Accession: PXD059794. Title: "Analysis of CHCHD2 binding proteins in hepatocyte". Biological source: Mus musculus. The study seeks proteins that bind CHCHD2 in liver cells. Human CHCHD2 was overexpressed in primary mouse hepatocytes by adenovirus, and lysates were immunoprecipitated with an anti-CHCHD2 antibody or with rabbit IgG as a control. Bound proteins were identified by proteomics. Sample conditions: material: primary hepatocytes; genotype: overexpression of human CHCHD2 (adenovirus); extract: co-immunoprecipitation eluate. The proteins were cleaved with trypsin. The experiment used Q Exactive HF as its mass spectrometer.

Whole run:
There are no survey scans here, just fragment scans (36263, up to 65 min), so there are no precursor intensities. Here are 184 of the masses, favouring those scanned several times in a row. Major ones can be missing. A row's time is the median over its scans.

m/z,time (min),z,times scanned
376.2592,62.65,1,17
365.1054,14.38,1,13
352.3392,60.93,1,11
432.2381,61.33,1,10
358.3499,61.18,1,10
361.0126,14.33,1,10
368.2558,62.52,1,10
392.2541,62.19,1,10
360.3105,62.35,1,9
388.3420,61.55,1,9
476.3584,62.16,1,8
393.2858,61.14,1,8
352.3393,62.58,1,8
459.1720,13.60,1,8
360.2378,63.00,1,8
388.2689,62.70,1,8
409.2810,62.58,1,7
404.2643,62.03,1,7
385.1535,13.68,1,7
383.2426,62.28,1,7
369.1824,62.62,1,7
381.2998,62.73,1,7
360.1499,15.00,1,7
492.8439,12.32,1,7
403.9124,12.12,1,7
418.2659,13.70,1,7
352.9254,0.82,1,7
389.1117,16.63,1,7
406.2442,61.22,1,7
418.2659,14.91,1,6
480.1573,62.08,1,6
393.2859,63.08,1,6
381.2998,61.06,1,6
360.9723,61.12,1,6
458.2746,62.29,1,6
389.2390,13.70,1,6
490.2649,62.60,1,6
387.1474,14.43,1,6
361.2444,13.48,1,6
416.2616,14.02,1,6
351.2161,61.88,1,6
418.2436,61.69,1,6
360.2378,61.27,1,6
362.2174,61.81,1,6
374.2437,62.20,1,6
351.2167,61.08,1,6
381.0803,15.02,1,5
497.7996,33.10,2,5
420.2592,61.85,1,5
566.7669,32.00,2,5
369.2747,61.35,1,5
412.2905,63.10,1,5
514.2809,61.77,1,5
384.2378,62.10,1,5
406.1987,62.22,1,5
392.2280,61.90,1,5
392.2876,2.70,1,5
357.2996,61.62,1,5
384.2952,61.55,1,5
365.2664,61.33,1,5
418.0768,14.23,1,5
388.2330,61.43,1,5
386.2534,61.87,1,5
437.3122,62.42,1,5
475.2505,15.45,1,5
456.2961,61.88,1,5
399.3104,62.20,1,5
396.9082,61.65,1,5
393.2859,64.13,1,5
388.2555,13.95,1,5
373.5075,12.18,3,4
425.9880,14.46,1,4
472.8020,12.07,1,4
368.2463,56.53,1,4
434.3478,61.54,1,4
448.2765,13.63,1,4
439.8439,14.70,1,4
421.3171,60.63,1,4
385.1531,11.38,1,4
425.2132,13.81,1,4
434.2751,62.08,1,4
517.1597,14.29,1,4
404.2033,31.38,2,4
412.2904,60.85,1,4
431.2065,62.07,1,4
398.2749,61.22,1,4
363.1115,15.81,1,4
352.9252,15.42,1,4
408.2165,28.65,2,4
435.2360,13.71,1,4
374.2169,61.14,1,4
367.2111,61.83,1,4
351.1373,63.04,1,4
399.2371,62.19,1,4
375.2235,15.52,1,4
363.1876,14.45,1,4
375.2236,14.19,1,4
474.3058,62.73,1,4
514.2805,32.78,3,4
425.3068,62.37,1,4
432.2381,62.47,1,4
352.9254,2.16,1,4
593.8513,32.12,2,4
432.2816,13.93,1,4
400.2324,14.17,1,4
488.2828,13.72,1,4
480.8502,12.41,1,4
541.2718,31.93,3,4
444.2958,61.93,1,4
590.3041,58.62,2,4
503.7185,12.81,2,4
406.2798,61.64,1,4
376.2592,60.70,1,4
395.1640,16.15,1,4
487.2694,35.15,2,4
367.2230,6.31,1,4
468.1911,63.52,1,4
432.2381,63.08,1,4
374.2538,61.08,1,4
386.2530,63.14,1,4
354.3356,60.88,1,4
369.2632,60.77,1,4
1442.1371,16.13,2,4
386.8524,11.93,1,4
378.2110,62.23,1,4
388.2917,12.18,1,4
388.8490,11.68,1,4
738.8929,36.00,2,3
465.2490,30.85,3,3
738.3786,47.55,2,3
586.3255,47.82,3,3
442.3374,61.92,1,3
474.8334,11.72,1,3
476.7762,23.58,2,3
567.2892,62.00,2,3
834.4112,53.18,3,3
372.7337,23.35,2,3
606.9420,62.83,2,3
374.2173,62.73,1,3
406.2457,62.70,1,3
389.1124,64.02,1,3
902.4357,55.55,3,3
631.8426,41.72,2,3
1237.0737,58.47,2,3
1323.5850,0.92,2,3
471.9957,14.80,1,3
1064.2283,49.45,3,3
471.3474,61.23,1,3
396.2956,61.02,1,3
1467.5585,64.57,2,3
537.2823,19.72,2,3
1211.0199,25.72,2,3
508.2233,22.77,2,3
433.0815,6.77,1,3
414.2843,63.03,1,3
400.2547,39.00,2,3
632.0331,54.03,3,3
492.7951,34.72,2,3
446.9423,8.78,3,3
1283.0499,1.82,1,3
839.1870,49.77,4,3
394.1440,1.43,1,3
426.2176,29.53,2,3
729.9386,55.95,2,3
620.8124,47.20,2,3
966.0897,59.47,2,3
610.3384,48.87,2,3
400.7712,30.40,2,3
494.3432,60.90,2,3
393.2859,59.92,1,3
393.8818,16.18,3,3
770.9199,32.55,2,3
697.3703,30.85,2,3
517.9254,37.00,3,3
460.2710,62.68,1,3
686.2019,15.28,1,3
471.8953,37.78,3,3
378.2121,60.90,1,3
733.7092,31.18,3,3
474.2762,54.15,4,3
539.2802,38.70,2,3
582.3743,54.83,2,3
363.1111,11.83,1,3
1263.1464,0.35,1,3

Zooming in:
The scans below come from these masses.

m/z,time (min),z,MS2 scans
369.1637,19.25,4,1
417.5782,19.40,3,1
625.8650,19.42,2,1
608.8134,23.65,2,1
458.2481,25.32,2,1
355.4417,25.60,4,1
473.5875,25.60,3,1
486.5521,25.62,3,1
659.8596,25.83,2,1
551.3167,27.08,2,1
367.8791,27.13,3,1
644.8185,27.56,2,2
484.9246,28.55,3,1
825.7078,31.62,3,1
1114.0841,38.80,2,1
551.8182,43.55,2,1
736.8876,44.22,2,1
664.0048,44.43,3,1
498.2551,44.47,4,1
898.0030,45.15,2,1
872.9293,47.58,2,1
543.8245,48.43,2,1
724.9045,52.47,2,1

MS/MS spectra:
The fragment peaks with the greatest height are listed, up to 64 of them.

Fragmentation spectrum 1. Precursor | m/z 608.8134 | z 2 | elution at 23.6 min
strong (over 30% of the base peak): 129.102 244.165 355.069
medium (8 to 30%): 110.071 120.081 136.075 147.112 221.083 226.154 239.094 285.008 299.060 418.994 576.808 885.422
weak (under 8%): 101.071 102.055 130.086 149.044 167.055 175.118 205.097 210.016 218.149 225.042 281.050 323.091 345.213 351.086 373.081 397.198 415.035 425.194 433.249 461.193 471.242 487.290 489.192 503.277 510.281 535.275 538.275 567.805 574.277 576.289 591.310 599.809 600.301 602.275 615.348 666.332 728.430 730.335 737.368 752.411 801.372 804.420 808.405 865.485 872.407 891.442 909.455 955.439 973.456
Match: FGM[Oxidation]HLQAATPK
Est. probability: 99%
Not ruled out: none
Matched peaks: 147.112 [y(1) +K]; 244.165 [y(2) +P]; 345.213 [y(3) +T]; 487.290 [y(5) +AA]; 615.348 [y(6) +Q]; 728.430 [y(7) +L]; 865.485 [y(8) +H]; 433.249 [y(8) 2+]; 535.275 [y(10) 2+ +GM[Oxidation]]; 205.097 [b(2) +FG]; 489.192 [b(4) +M[Oxidation]H]; 602.275 [b(5) +L]; 730.335 [b(6) +Q]; 801.372 [b(7) +A]; 872.407 [b(8) +A]; 973.456 [b(9) +T]; 129.102 [y(1)-H2O]; 130.086 [y(1)-NH3]; 226.154 [y(2)-H2O]; 503.277 [y(10)-CH4SO 2+]; 425.194 [b(4)-CH4SO]; 538.275 [b(5)-CH4SO]; 666.332 [b(6)-CH4SO]; 737.368 [b(7)-CH4SO]; 808.405 [b(8)-CH4SO]; 909.455 [b(9)-CH4SO]; 955.439 [b(9)-H2O]; 574.277 [a(5)]; 576.808 [precursor-CH4SO 2+]; 599.809 [precursor-H2O 2+]; 600.301 [precursor-NH3 2+]; 101.071 [Imm-Q]; 110.071 [Imm-H]; 120.081 [Imm-F]

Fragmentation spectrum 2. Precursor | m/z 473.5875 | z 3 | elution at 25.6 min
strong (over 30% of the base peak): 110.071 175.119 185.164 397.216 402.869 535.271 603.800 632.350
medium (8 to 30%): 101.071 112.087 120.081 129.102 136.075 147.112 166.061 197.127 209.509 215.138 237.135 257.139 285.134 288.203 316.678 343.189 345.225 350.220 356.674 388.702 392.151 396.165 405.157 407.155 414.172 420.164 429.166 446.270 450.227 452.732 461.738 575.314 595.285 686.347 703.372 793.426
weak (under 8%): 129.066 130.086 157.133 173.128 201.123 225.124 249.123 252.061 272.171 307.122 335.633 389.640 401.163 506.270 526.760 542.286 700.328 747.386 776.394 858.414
Match: LVHFEPHMRPR
Est. probability: 99%
Not ruled out: none
Matched peaks: 175.119 [y(1) +R]; 272.171 [y(2) +P]; 793.426 [y(6)]; 397.216 [y(6) 2+]; 461.738 [y(7) 2+ +E]; 535.271 [y(8) 2+ +F]; 603.800 [y(9) 2+ +H]; 402.869 [y(9) 3+]; 350.220 [b(3) +LVH]; 542.286 [y(4)-NH3]; 776.394 [y(6)-NH3]; 388.702 [y(6)-NH3 2+]; 452.732 [y(7)-H2O 2+]; 526.760 [y(8)-NH3 2+]; 595.285 [y(9)-NH3 2+]; 185.164 [a(2)]; 237.135 [internal VH]; 257.139 [internal HF-CO]; 285.134 [internal HF]; 110.071 [Imm-H]; 112.087 [Imm-R-NH3]; 120.081 [Imm-F]

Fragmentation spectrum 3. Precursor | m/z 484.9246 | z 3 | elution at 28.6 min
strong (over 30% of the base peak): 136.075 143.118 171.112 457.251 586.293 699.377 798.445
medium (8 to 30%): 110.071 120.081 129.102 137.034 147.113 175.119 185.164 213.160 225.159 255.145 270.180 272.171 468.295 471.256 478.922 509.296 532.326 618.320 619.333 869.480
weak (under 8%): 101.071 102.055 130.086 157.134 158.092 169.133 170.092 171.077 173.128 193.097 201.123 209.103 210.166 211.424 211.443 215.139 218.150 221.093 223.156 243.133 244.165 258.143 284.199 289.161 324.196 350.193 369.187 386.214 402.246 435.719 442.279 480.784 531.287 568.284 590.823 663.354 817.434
Match: no confident match

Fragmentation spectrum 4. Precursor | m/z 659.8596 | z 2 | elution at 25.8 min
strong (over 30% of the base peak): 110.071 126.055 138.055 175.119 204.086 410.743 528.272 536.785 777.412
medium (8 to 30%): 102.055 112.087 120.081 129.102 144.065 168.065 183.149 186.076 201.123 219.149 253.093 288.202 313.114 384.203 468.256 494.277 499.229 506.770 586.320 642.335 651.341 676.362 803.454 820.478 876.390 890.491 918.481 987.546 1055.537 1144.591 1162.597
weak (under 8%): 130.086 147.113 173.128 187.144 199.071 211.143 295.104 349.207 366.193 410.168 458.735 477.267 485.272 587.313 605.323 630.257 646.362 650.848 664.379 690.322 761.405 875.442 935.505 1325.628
Match: FVHDNYVIRR
Est. probability: 90%
Not ruled out: none
Matched peaks: 175.119 [y(1) +R]; 820.478 [y(6)]; 410.743 [y(6) 2+]; 935.505 [y(7) +D]; 468.256 [y(7) 2+]; 536.785 [y(8) 2+ +H]; 586.320 [y(9) 2+ +V]; 384.203 [b(3) +FVH]; 499.229 [b(4) +D]; 1144.591 [b(9)]; 803.454 [y(6)-NH3]; 918.481 [y(7)-NH3]; 1055.537 [y(8)-NH3]; 528.272 [y(8)-NH3 2+]; 366.193 [b(3)-H2O]; 219.149 [a(2)]; 650.848 [precursor-H2O 2+]; 651.341 [precursor-NH3 2+]; 253.093 [internal HD]; 110.071 [Imm-H]; 112.087 [Imm-R-NH3]; 120.081 [Imm-F]

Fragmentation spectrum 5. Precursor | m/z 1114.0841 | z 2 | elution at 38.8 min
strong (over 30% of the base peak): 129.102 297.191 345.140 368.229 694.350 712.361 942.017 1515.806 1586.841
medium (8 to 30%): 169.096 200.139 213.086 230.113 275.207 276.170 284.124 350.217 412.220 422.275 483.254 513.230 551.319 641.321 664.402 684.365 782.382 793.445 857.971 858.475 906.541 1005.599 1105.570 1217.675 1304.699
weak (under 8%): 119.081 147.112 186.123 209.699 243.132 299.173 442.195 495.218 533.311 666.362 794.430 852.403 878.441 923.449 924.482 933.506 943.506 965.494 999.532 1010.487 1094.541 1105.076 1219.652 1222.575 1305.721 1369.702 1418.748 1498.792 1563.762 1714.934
Match: TQDPAKAPNSPDVLEIEFKK
Est. probability: 99%
Not ruled out: none
Matched peaks: 147.112 [y(1) +K]; 275.207 [y(2) +K]; 422.275 [y(3) +F]; 551.319 [y(4) +E]; 664.402 [y(5) +I]; 793.445 [y(6) +E]; 1005.599 [y(8) +VL]; 1217.675 [y(10) +PD]; 1304.699 [y(11) +S]; 1418.748 [y(12) +N]; 1515.806 [y(13) +P]; 1586.841 [y(14) +A]; 1714.934 [y(15) +K]; 857.971 [y(15) 2+]; 942.017 [y(17) 2+ +PA]; 999.532 [y(18) 2+ +D]; 230.113 [b(2) +TQ]; 345.140 [b(3) +D]; 442.195 [b(4) +P]; 513.230 [b(5) +A]; 641.321 [b(6) +K]; 712.361 [b(7) +A]; 923.449 [b(9) +PN]; 1010.487 [b(10) +S]; 1222.575 [b(12) +PD]; 1563.762 [b(15) +VLE]; 782.382 [b(15) 2+]; 129.102 [y(1)-H2O]; 533.311 [y(4)-H2O]; 933.506 [y(17)-NH3 2+]; 213.086 [b(2)-NH3]; 495.218 [b(5)-H2O]; 694.350 [b(7)-H2O]; 684.365 [a(7)]; 1105.076 [precursor-H2O 2+]; 1105.570 [precursor-NH3 2+]; 169.096 [internal PA]; 200.139 [internal AK]; 243.132 [internal LE]; 276.170 [internal FK]; 284.124 [internal DPA]; 297.191 [internal PAK]; 368.229 [internal PAKA]; 412.220 [internal DPAK]; 858.475 [y(15) 2+ M+1]

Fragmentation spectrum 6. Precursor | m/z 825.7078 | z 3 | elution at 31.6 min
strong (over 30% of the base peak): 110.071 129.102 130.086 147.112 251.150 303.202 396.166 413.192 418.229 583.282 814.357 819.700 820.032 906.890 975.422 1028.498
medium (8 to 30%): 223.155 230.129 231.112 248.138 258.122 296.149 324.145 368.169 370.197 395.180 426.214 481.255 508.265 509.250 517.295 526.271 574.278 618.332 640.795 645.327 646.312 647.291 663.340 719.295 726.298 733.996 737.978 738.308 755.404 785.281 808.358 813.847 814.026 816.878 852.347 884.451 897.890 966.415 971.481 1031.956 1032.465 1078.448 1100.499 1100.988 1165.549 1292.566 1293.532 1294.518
Match: QFHLHWGSSDDHGSEHTVDGVK
Est. probability: 99%
Not ruled out: none
Matched peaks: 147.112 [y(1) +K]; 303.202 [y(3) +GV]; 418.229 [y(4) +D]; 517.295 [y(5) +V]; 755.404 [y(7) +HT]; 884.451 [y(8) +E]; 971.481 [y(9) +S]; 1028.498 [y(10) +G]; 1165.549 [y(11) +H]; 583.282 [y(11) 2+]; 640.795 [y(12) 2+ +D]; 813.847 [y(16) 2+]; 906.890 [y(17) 2+ +W]; 975.422 [y(18) 2+ +H]; 1031.956 [y(19) 2+ +L]; 1100.499 [y(20) 2+ +H]; 733.996 [y(20) 3+]; 413.192 [b(3) +QFH]; 526.271 [b(4) +L]; 663.340 [b(5) +H]; 129.102 [y(1)-H2O]; 130.086 [y(1)-NH3]; 574.278 [y(11)-H2O 2+]; 897.890 [y(17)-H2O 2+]; 966.415 [y(18)-H2O 2+]; 258.122 [b(2)-H2O]; 395.180 [b(3)-H2O]; 396.166 [b(3)-NH3]; 508.265 [b(4)-H2O]; 509.250 [b(4)-NH3]; 645.327 [b(5)-H2O]; 646.312 [b(5)-NH3]; 1293.532 [b(11)-NH3]; 852.347 [b(15)-NH3 2+]; 1078.448 [b(19)-NH3 2+]; 248.138 [a(2)]; 819.700 [precursor-H2O 3+]; 820.032 [precursor-NH3 3+]; 223.155 [internal HL-CO]; 251.150 [internal HL]; 296.149 [internal HW-CO]; 324.145 [internal HW]; 110.071 [Imm-H]; 1032.465 [y(19) 2+ M+1]

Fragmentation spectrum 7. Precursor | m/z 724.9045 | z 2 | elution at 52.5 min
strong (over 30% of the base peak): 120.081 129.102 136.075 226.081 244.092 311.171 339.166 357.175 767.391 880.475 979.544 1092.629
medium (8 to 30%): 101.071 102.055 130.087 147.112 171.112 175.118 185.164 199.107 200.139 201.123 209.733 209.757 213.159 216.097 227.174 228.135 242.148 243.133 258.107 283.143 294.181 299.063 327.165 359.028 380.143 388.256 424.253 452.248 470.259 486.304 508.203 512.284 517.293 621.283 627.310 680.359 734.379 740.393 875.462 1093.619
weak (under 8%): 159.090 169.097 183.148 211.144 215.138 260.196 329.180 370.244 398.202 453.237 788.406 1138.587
Match: ENILVLSYEQLK
Est. probability: 99%
Not ruled out: none
Matched peaks: 147.112 [y(1) +K]; 260.196 [y(2) +L]; 388.256 [y(3) +Q]; 517.293 [y(4) +E]; 680.359 [y(5) +Y]; 767.391 [y(6) +S]; 880.475 [y(7) +L]; 979.544 [y(8) +V]; 1092.629 [y(9) +L]; 244.092 [b(2) +EN]; 357.175 [b(3) +I]; 470.259 [b(4) +L]; 129.102 [y(1)-H2O]; 130.087 [y(1)-NH3]; 370.244 [y(3)-H2O]; 226.081 [b(2)-H2O]; 339.166 [b(3)-H2O]; 452.248 [b(4)-H2O]; 453.237 [b(4)-NH3]; 102.055 [a(1)]; 216.097 [a(2)]; 329.180 [a(3)]; 185.164 [internal LV-CO]; 200.139 [internal NI-CO]; 201.123 [internal LS]; 213.159 [internal LV]; 227.174 [internal IL]; 228.135 [internal NI]; 242.148 [internal QL]; 258.107 [internal EQ]; 380.143 [internal SYE]; 508.203 [internal SYEQ]; 101.071 [Imm-Q]; 136.075 [Imm-Y]

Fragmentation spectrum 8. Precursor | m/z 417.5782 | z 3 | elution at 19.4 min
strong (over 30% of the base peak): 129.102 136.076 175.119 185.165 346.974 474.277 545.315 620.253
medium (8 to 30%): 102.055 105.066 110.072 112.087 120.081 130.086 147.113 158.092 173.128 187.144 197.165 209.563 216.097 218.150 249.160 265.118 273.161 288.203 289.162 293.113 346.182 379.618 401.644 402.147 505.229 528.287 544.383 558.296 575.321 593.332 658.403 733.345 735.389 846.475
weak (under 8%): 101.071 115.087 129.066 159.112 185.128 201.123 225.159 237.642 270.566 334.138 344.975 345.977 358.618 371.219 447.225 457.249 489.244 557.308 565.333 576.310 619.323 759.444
Match: KIYSTLAGNRK
Est. probability: 99%
Not ruled out: none
Matched peaks: 147.113 [y(1) +K]; 474.277 [y(4) +GNR]; 237.642 [y(4) 2+]; 545.315 [y(5) +A]; 273.161 [y(5) 2+]; 658.403 [y(6) +L]; 759.444 [y(7) +T]; 846.475 [y(8) +S]; 593.332 [b(5)]; 129.102 [y(1)-H2O]; 130.086 [y(1)-NH3]; 457.249 [y(4)-NH3]; 528.287 [y(5)-NH3]; 371.219 [y(7)-H2O 2+]; 225.159 [b(2)-NH3]; 575.321 [b(5)-H2O]; 576.310 [b(5)-NH3]; 565.333 [a(5)]; 112.087 [Imm-R-NH3]; 136.076 [Imm-Y]

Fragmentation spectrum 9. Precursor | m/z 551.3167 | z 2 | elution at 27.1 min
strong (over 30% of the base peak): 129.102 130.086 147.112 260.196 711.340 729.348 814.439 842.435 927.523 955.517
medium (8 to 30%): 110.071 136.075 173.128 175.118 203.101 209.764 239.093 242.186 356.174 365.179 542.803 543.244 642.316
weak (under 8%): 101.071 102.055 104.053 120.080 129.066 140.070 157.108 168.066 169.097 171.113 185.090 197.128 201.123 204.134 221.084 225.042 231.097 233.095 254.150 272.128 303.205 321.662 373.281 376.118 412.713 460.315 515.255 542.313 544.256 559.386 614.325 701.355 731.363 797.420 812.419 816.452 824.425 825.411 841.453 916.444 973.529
Match: REQEVSILK
Est. probability: 99%
Not ruled out: none
Matched peaks: 147.112 [y(1) +K]; 260.196 [y(2) +L]; 373.281 [y(3) +I]; 460.315 [y(4) +S]; 559.386 [y(5) +V]; 543.244 [b(4)]; 272.128 [b(4) 2+]; 642.316 [b(5) +V]; 321.662 [b(5) 2+]; 729.348 [b(6) +S]; 365.179 [b(6) 2+]; 842.435 [b(7) +I]; 955.517 [b(8) +L]; 129.102 [y(1)-H2O]; 130.086 [y(1)-NH3]; 242.186 [y(2)-H2O]; 927.523 [y(8)-H2O]; 711.340 [b(6)-H2O]; 356.174 [b(6)-H2O 2+]; 824.425 [b(7)-H2O]; 825.411 [b(7)-NH3]; 412.713 [b(7)-H2O 2+]; 515.255 [a(4)]; 614.325 [a(5)]; 701.355 [a(6)]; 814.439 [a(7)]; 542.313 [precursor-H2O 2+]; 542.803 [precursor-NH3 2+]; 173.128 [internal SI-CO]; 201.123 [internal SI]; 101.071 [Imm-Q]; 102.055 [Imm-E]

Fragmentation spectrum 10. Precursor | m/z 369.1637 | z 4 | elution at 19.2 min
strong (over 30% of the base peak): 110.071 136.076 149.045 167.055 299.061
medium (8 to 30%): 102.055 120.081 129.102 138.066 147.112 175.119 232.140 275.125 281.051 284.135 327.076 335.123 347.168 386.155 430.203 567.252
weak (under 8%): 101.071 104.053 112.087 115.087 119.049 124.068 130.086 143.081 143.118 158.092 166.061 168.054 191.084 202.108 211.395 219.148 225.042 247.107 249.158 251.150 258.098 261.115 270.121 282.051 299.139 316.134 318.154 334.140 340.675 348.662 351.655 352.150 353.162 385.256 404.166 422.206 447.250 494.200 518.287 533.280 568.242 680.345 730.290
Match: HHEYYLHM[Oxidation]DGR
Est. probability: 99%
Not ruled out: none
Matched peaks: 175.119 [y(1) +R]; 232.140 [y(2) +G]; 347.168 [y(3) +D]; 494.200 [y(4) +M[Oxidation]]; 316.134 [y(5) 2+ +H]; 275.125 [b(2) +HH]; 138.066 [b(2) 2+]; 404.166 [b(3) +E]; 730.290 [b(5) +YY]; 158.092 [y(1)-NH3]; 430.203 [y(4)-CH4SO]; 284.135 [y(5)-CH4SO 2+]; 680.345 [y(6)-CH4SO]; 386.155 [b(3)-H2O]; 353.162 [precursor-CH4SO 4+]; 102.055 [Imm-E]; 104.053 [Imm-M]; 110.071 [Imm-H]; 112.087 [Imm-R-NH3]; 136.076 [Imm-Y]

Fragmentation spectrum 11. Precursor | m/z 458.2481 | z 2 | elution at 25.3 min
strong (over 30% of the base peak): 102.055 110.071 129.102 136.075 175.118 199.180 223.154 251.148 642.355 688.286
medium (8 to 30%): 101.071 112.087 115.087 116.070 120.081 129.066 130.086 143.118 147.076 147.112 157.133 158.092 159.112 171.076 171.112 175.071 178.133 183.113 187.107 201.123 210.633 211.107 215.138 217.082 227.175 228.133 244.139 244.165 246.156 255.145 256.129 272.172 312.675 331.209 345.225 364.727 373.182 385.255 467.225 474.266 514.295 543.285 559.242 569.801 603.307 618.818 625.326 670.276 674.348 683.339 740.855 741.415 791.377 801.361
Match: SSVQEIPR
Est. probability: 99%
Not ruled out: none
Matched peaks: 175.118 [y(1) +R]; 272.172 [y(2) +P]; 385.255 [y(3) +I]; 514.295 [y(4) +E]; 642.355 [y(5) +Q]; 175.071 [b(2) +SS]; 158.092 [y(1)-NH3]; 255.145 [y(2)-NH3]; 625.326 [y(5)-NH3]; 312.675 [y(5)-H2O 2+]; 256.129 [b(3)-H2O]; 147.076 [a(2)]; 101.071 [Imm-Q]; 102.055 [Imm-E]; 112.087 [Imm-R-NH3]
Probably mixed in: HITDEADRKYEEVAR (4+, m/z 458.73): 246.156 [y(2)]; 251.148 [b(2)]; 345.225 [y(3)]; 467.225 [b(4)]; 474.266 [y(4)]; 603.307 [y(5)]

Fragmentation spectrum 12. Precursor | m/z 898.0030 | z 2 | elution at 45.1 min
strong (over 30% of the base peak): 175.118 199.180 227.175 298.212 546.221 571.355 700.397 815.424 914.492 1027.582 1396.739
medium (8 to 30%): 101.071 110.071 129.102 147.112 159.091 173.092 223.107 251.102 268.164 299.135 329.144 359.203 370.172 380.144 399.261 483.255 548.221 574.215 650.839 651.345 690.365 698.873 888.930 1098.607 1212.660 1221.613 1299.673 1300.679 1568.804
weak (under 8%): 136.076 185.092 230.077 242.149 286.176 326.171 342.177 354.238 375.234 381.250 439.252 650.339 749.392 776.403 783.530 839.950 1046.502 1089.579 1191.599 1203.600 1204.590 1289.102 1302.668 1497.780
Match: LIATPSNALVDEPVSIR
Est. probability: 99%
Not ruled out: none
Matched peaks: 175.118 [y(1) +R]; 375.234 [y(3) +SI]; 571.355 [y(5) +PV]; 700.397 [y(6) +E]; 815.424 [y(7) +D]; 914.492 [y(8) +V]; 1027.582 [y(9) +L]; 1098.607 [y(10) +A]; 1212.660 [y(11) +N]; 1396.739 [y(13) +PS]; 698.873 [y(13) 2+]; 1497.780 [y(14) +T]; 749.392 [y(14) 2+]; 227.175 [b(2) +LI]; 298.212 [b(3) +A]; 399.261 [b(4) +T]; 690.365 [y(13)-NH3 2+]; 776.403 [y(15)-NH3 2+]; 381.250 [b(4)-H2O]; 199.180 [a(2)]; 173.092 [internal AT]; 185.092 [internal PS]; 268.164 [internal IAT-H2O]; 286.176 [internal IAT]; 299.135 [internal PSN]; 326.171 [internal EPV]; 370.172 [internal PSNA]; 483.255 [internal PSNAL]

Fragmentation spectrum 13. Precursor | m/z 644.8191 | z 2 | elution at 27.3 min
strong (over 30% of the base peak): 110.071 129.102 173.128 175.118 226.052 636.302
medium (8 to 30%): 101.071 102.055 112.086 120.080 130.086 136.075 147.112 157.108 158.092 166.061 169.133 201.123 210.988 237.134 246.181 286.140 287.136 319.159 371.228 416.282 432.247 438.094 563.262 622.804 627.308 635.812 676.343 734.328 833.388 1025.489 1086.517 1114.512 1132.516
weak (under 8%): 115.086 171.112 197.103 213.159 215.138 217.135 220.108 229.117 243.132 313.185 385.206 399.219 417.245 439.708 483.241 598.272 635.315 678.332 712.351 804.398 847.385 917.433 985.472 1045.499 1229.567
Match: RGYSFTTTAER
Est. probability: 99%
Not ruled out: none
Matched peaks: 175.118 [y(1) +R]; 678.332 [y(6)]; 1132.516 [y(10)]; 712.351 [b(6)]; 985.472 [b(9) +TTA]; 1114.512 [b(10) +E]; 157.108 [y(1)-H2O]; 158.092 [y(1)-NH3]; 287.136 [y(2)-NH3]; 197.103 [b(2)-NH3]; 1086.517 [a(10)]; 635.812 [precursor-H2O 2+]; 636.302 [precursor-NH3 2+]; 102.055 [Imm-E]; 112.086 [Imm-R-NH3]; 120.080 [Imm-F]; 136.075 [Imm-Y]

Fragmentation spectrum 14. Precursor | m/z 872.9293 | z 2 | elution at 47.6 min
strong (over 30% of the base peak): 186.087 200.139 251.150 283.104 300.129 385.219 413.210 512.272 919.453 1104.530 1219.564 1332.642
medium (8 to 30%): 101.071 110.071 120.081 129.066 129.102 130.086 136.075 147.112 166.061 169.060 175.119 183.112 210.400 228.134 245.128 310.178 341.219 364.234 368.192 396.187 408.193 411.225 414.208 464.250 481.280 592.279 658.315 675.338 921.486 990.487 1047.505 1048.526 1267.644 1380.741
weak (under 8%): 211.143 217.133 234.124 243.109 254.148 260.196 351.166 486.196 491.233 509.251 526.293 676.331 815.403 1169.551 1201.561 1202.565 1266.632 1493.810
Match: GQNILDGGAPFYTTYK
Est. probability: 99%
Not ruled out: none
Matched peaks: 147.112 [y(1) +K]; 310.178 [y(2) +Y]; 411.225 [y(3) +T]; 512.272 [y(4) +T]; 675.338 [y(5) +Y]; 919.453 [y(7) +PF]; 990.487 [y(8) +A]; 1047.505 [y(9) +G]; 1104.530 [y(10) +G]; 1219.564 [y(11) +D]; 1332.642 [y(12) +L]; 186.087 [b(2) +GQ]; 300.129 [b(3) +N]; 413.210 [b(4) +I]; 526.293 [b(5) +L]; 129.102 [y(1)-H2O]; 130.086 [y(1)-NH3]; 658.315 [y(5)-NH3]; 1201.561 [y(11)-H2O]; 169.060 [b(2)-NH3]; 283.104 [b(3)-NH3]; 396.187 [b(4)-NH3]; 385.219 [a(4)]; 129.066 [internal GA]; 200.139 [internal NI-CO]; 217.133 [internal PF-CO]; 228.134 [internal NI]; 243.109 [internal QN]; 245.128 [internal PF]; 341.219 [internal NIL]; 408.193 [internal PFY]; 101.071 [Imm-Q]; 120.081 [Imm-F]; 136.075 [Imm-Y]; 1202.565 [y(11)-H2O M+1]

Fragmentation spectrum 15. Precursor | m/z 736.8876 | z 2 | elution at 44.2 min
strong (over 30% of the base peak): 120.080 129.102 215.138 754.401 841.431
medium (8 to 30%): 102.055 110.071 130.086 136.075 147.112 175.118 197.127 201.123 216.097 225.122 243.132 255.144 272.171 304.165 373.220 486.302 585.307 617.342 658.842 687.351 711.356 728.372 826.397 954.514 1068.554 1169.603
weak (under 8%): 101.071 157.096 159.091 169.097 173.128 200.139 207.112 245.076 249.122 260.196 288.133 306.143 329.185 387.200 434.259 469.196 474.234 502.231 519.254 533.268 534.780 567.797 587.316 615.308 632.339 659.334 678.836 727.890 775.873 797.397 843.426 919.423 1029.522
Match: VGFTNISHMLTPR
Est. probability: 99%
Not ruled out: none
Matched peaks: 175.118 [y(1) +R]; 272.171 [y(2) +P]; 373.220 [y(3) +T]; 486.302 [y(4) +L]; 617.342 [y(5) +M]; 754.401 [y(6) +H]; 841.431 [y(7) +S]; 954.514 [y(8) +I]; 1068.554 [y(9) +N]; 534.780 [y(9) 2+]; 1169.603 [y(10) +T]; 585.307 [y(10) 2+]; 658.842 [y(11) 2+ +F]; 687.351 [y(12) 2+ +G]; 157.096 [b(2) +VG]; 304.165 [b(3) +F]; 519.254 [b(5) +TN]; 632.339 [b(6) +I]; 255.144 [y(2)-NH3]; 678.836 [y(12)-NH3 2+]; 387.200 [b(4)-H2O]; 502.231 [b(5)-NH3]; 615.308 [b(6)-NH3]; 129.102 [a(2)]; 728.372 [precursor-NH3 2+]; 173.128 [internal IS-CO]; 197.127 [internal LT-H2O]; 201.123 [internal IS]; 215.138 [internal LT]; 216.097 [internal TN]; 249.122 [internal FT]; 288.133 [internal GFT-H2O]; 306.143 [internal GFT]; 110.071 [Imm-H]; 120.080 [Imm-F]

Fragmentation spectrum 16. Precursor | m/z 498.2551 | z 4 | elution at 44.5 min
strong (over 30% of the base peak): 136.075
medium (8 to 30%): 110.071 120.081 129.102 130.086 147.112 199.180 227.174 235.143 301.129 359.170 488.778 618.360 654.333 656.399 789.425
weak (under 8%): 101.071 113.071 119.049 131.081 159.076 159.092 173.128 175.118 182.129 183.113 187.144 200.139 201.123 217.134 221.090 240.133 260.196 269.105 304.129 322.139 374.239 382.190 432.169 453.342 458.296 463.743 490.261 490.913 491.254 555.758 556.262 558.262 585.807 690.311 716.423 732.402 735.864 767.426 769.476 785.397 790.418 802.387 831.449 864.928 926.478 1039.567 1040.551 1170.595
Match: VYGTVYHMIHGNPFNLK
Est. probability: 99%
Not ruled out: none
Matched peaks: 147.112 [y(1) +K]; 260.196 [y(2) +L]; 374.239 [y(3) +N]; 618.360 [y(5) +PF]; 732.402 [y(6) +N]; 789.425 [y(7) +G]; 926.478 [y(8) +H]; 463.743 [y(8) 2+]; 1039.567 [y(9) +I]; 1170.595 [y(10) +M]; 585.807 [y(10) 2+]; 654.333 [y(11) 2+ +H]; 735.864 [y(12) 2+ +Y]; 490.913 [y(12) 3+]; 785.397 [y(13) 2+ +V]; 129.102 [y(1)-H2O]; 130.086 [y(1)-NH3]; 802.387 [b(7)-H2O]; 235.143 [a(2)]; 131.081 [internal GT-CO]; 159.076 [internal GT]; 173.128 [internal TV-CO]; 183.113 [internal TV-H2O]; 201.123 [internal TV]; 221.090 [internal YG]; 269.105 [internal HM]; 301.129 [internal YH]; 304.129 [internal YGT-H2O]; 322.139 [internal YGT]; 359.170 [internal NPF]; 382.190 [internal HMI]; 432.169 [internal YHM]; 110.071 [Imm-H]; 120.081 [Imm-F]; 136.075 [Imm-Y]

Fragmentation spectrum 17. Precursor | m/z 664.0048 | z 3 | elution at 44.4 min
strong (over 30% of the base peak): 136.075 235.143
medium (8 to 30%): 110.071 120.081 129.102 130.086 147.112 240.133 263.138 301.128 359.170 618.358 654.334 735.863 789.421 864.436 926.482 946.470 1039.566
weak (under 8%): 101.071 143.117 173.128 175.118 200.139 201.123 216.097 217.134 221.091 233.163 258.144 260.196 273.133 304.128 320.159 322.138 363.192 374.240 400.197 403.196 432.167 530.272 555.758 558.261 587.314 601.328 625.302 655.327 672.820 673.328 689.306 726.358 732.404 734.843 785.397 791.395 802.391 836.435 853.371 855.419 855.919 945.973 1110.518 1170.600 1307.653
Same neutral mass as scan 16, in a different charge state and at about the same time. Shared peaks include scan 16's y(6), y(7), y(8), y(9), y(10), y(11) 2+, y(12) 2+ and y(13) 2+.
Match: VYGTVYHMIHGNPFNLK
Est. probability: 99%
Not ruled out: none
Matched peaks: 147.112 [y(1) +K]; 260.196 [y(2) +L]; 374.240 [y(3) +N]; 618.358 [y(5) +PF]; 732.404 [y(6) +N]; 789.421 [y(7) +G]; 926.482 [y(8) +H]; 1039.566 [y(9) +I]; 1170.600 [y(10) +M]; 1307.653 [y(11) +H]; 654.334 [y(11) 2+]; 735.863 [y(12) 2+ +Y]; 785.397 [y(13) 2+ +V]; 864.436 [y(15) 2+ +GT]; 945.973 [y(16) 2+ +Y]; 263.138 [b(2) +VY]; 320.159 [b(3) +G]; 129.102 [y(1)-H2O]; 130.086 [y(1)-NH3]; 601.328 [y(5)-NH3]; 855.419 [y(15)-H2O 2+]; 855.919 [y(15)-NH3 2+]; 403.196 [b(4)-H2O]; 802.391 [b(7)-H2O]; 235.143 [a(2)]; 173.128 [internal TV-CO]; 201.123 [internal TV]; 221.091 [internal YG]; 240.133 [internal GTV-H2O]; 258.144 [internal GTV]; 273.133 [internal YH-CO]; 301.128 [internal YH]; 304.128 [internal YGT-H2O]; 322.138 [internal YGT]; 359.170 [internal NPF]; 400.197 [internal VYH]; 432.167 [internal YHM]; 110.071 [Imm-H]; 120.081 [Imm-F]; 136.075 [Imm-Y]; 946.470 [y(16) 2+ M+1]

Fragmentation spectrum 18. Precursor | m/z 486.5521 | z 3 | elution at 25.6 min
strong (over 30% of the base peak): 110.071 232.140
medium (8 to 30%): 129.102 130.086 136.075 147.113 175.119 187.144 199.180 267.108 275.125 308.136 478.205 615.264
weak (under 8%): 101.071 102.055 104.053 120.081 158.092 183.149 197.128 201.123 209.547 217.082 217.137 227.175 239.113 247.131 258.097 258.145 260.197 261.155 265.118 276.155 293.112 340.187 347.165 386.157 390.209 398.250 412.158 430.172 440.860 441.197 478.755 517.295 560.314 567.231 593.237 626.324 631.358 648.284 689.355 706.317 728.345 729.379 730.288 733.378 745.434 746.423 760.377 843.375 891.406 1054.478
Relative to scan 10, this peptide measures about 15.99 Da lighter. Recurring here: scan 10's b(2), b(5), y(1), y(2) and y(3). Moved by the same mass, divided by the ion's charge: that scan's y(4) to 478.205, y(5) 2+ to 308.136.
Match: HHEYYLHMDGR
Est. probability: 99%
Not ruled out: none
Matched peaks: 175.119 [y(1) +R]; 232.140 [y(2) +G]; 347.165 [y(3) +D]; 478.205 [y(4) +M]; 615.264 [y(5) +H]; 308.136 [y(5) 2+]; 728.345 [y(6) +L]; 891.406 [y(7) +Y]; 1054.478 [y(8) +Y]; 440.860 [y(10) 3+ +HE]; 275.125 [b(2) +HH]; 567.231 [b(4) +EY]; 730.288 [b(5) +Y]; 843.375 [b(6) +L]; 158.092 [y(1)-NH3]; 386.157 [b(3)-H2O]; 247.131 [a(2)]; 239.113 [internal HE-CO]; 265.118 [internal EY-CO]; 267.108 [internal HE]; 293.112 [internal EY]; 412.158 [internal HEY-H2O]; 430.172 [internal HEY]; 102.055 [Imm-E]; 104.053 [Imm-M]; 110.071 [Imm-H]; 136.075 [Imm-Y]; 441.197 [y(10) 3+ M+1]

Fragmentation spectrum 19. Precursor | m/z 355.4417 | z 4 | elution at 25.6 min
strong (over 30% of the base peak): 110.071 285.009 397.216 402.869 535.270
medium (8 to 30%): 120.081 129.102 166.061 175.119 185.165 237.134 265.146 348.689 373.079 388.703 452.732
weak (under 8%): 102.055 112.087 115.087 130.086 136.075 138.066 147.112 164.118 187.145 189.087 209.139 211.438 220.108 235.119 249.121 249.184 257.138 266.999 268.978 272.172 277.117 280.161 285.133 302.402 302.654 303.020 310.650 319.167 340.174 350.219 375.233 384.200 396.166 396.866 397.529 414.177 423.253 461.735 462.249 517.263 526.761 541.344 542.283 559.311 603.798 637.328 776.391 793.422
Same neutral mass as scan 2, in a different charge state and at about the same time. Recurring here: that scan's y(1), y(2), y(6), y(6) 2+, y(7) 2+, y(8) 2+, y(9) 2+ and y(9) 3+.
Match: LVHFEPHMRPR
Est. probability: 99%
Not ruled out: none
Matched peaks: 175.119 [y(1) +R]; 272.172 [y(2) +P]; 559.311 [y(4) +MR]; 280.161 [y(4) 2+]; 348.689 [y(5) 2+ +H]; 793.422 [y(6) +P]; 397.216 [y(6) 2+]; 265.146 [y(6) 3+]; 461.735 [y(7) 2+ +E]; 535.270 [y(8) 2+ +F]; 603.798 [y(9) 2+ +H]; 402.869 [y(9) 3+]; 302.402 [y(9) 4+]; 350.219 [b(3) +LVH]; 542.283 [y(4)-NH3]; 340.174 [y(5)-NH3 2+]; 776.391 [y(6)-NH3]; 388.703 [y(6)-NH3 2+]; 452.732 [y(7)-H2O 2+]; 526.761 [y(8)-NH3 2+]; 185.165 [a(2)]; 209.139 [internal VH-CO]; 235.119 [internal PH]; 237.134 [internal VH]; 249.121 [internal FE-CO]; 257.138 [internal HF-CO]; 277.117 [internal FE]; 285.133 [internal HF]; 384.200 [internal VHF]; 396.166 [internal HFE-H2O]; 414.177 [internal HFE]; 102.055 [Imm-E]; 110.071 [Imm-H]; 112.087 [Imm-R-NH3]; 120.081 [Imm-F]; 302.654 [y(9) 4+ M+1]

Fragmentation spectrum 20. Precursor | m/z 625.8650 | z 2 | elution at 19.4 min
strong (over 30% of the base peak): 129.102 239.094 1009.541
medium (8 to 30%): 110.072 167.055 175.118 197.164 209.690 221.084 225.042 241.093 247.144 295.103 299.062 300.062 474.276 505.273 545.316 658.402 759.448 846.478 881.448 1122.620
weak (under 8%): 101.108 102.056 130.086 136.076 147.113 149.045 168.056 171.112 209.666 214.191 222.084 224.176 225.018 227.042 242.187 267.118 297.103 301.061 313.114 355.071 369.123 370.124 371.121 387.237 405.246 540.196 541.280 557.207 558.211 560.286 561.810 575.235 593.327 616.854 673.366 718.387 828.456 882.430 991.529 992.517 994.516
The same neutral mass as scan 8, in a different charge state and at about the same time. Shared peaks include scan 8's b(5), y(1), y(4), y(5), y(6), y(7) and y(8).
Match: KIYSTLAGNRK
Est. probability: 99%
Not ruled out: none
Matched peaks: 147.113 [y(1) +K]; 474.276 [y(4) +GNR]; 545.316 [y(5) +A]; 658.402 [y(6) +L]; 759.448 [y(7) +T]; 846.478 [y(8) +S]; 1009.541 [y(9) +Y]; 505.273 [y(9) 2+]; 1122.620 [y(10) +I]; 561.810 [y(10) 2+]; 242.187 [b(2) +KI]; 405.246 [b(3) +Y]; 593.327 [b(5) +ST]; 129.102 [y(1)-H2O]; 130.086 [y(1)-NH3]; 828.456 [y(8)-H2O]; 991.529 [y(9)-H2O]; 992.517 [y(9)-NH3]; 224.176 [b(2)-H2O]; 387.237 [b(3)-H2O]; 101.108 [a(1)]; 214.191 [a(2)]; 616.854 [precursor-H2O 2+]; 136.076 [Imm-Y]

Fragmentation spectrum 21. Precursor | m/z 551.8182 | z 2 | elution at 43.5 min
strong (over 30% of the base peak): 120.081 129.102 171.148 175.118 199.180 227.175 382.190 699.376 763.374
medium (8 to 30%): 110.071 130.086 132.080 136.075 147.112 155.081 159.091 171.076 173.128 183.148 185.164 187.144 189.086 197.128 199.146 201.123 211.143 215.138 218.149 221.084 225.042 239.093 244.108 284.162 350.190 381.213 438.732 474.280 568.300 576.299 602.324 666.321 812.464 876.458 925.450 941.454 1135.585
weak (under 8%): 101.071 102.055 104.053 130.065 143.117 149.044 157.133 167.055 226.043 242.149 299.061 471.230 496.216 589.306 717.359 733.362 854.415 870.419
Match: LILPGLM[Oxidation]SSR
Est. probability: 99%
Not ruled out: none
Matched peaks: 175.118 [y(1) +R]; 496.216 [y(4) +M[Oxidation]SS]; 666.321 [y(6) +GL]; 763.374 [y(7) +P]; 382.190 [y(7) 2+]; 876.458 [y(8) +L]; 438.732 [y(8) 2+]; 227.175 [b(2) +LI]; 602.324 [y(6)-CH4SO]; 699.376 [y(7)-CH4SO]; 350.190 [y(7)-CH4SO 2+]; 812.464 [y(8)-CH4SO]; 199.180 [a(2)]; 104.053 [Imm-M]

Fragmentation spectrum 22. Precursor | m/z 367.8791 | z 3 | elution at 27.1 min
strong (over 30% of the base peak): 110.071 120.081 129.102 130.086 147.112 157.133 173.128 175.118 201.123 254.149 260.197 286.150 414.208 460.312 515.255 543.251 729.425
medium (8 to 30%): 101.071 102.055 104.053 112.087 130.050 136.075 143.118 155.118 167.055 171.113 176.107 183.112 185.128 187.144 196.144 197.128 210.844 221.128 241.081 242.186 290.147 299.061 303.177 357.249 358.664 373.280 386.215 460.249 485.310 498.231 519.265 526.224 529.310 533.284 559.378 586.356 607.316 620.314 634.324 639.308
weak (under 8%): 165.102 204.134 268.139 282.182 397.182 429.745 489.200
Same neutral mass as scan 9, in a different charge state and at about the same time. Recurring here: that scan's b(4), y(1), y(2), y(3), y(4) and y(5).
Match: REQEVSILK
Est. probability: 90%
Not ruled out: REQEVTVLK, probability 5%
More than one sequence is compatible with the scan.
Matched peaks under the best match: 147.112 [y(1) +K]; 260.197 [y(2) +L]; 373.280 [y(3) +I]; 187.144 [y(3) 2+]; 460.312 [y(4) +S]; 559.378 [y(5) +V]; 286.150 [b(2) +RE]; 414.208 [b(3) +Q]; 543.251 [b(4) +E]; 129.102 [y(1)-H2O]; 130.086 [y(1)-NH3]; 242.186 [y(2)-H2O]; 268.139 [b(2)-H2O]; 397.182 [b(3)-NH3]; 526.224 [b(4)-NH3]; 386.215 [a(3)]; 515.255 [a(4)]; 101.071 [Imm-Q]; 102.055 [Imm-E]; 112.087 [Imm-R-NH3]

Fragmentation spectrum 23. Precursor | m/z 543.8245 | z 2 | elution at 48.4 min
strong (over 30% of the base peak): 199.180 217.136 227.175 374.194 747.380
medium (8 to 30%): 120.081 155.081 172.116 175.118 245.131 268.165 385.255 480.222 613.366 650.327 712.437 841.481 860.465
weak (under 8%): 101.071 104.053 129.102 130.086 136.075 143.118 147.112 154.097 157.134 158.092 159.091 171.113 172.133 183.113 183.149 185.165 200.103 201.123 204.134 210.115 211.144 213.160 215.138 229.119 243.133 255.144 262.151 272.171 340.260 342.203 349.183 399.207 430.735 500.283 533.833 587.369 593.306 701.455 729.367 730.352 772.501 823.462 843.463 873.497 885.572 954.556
Relative to scan 21, this peptide measures about 15.99 Da lighter. The peaks in common include scan 21's b(2) and y(1). Shifted by that mass, divided by the ion's charge: that scan's y(4) to 480.222, y(6) to 650.327, y(7) to 747.380, y(7) 2+ to 374.194, y(8) to 860.465.
Match: LILPGLMSSR
Est. probability: 90%
Not ruled out: none
Matched peaks: 175.118 [y(1) +R]; 262.151 [y(2) +S]; 349.183 [y(3) +S]; 480.222 [y(4) +M]; 593.306 [y(5) +L]; 650.327 [y(6) +G]; 747.380 [y(7) +P]; 374.194 [y(7) 2+]; 860.465 [y(8) +L]; 430.735 [y(8) 2+]; 227.175 [b(2) +LI]; 340.260 [b(3) +L]; 158.092 [y(1)-NH3]; 729.367 [y(7)-H2O]; 730.352 [y(7)-NH3]; 199.180 [a(2)]; 143.118 [internal GL-CO]; 155.081 [internal PG]; 171.113 [internal GL]; 183.149 [internal LP-CO]; 211.144 [internal LP]; 217.136 [internal LM-CO]; 245.131 [internal LM]; 268.165 [internal LPG]; 399.207 [internal PGLM]; 104.053 [Imm-M]

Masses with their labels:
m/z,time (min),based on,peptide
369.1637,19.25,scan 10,HHEYYLHM[Oxidation]DGR
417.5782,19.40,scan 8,KIYSTLAGNRK
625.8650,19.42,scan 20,KIYSTLAGNRK
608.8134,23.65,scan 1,FGM[Oxidation]HLQAATPK
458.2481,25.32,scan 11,SSVQEIPR
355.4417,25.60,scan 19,LVHFEPHMRPR
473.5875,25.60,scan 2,LVHFEPHMRPR
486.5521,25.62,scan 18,HHEYYLHMDGR
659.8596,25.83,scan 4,FVHDNYVIRR
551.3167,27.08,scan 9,REQEVSILK
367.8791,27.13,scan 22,REQEVSILK
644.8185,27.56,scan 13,RGYSFTTTAER
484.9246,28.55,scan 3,no label
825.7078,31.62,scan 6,QFHLHWGSSDDHGSEHTVDGVK
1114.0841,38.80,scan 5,TQDPAKAPNSPDVLEIEFKK
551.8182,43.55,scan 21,LILPGLM[Oxidation]SSR
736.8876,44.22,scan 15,VGFTNISHMLTPR
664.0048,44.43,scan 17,VYGTVYHMIHGNPFNLK
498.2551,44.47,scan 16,VYGTVYHMIHGNPFNLK
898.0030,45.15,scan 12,LIATPSNALVDEPVSIR
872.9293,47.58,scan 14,GQNILDGGAPFYTTYK
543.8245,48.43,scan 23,LILPGLMSSR
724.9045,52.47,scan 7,ENILVLSYEQLK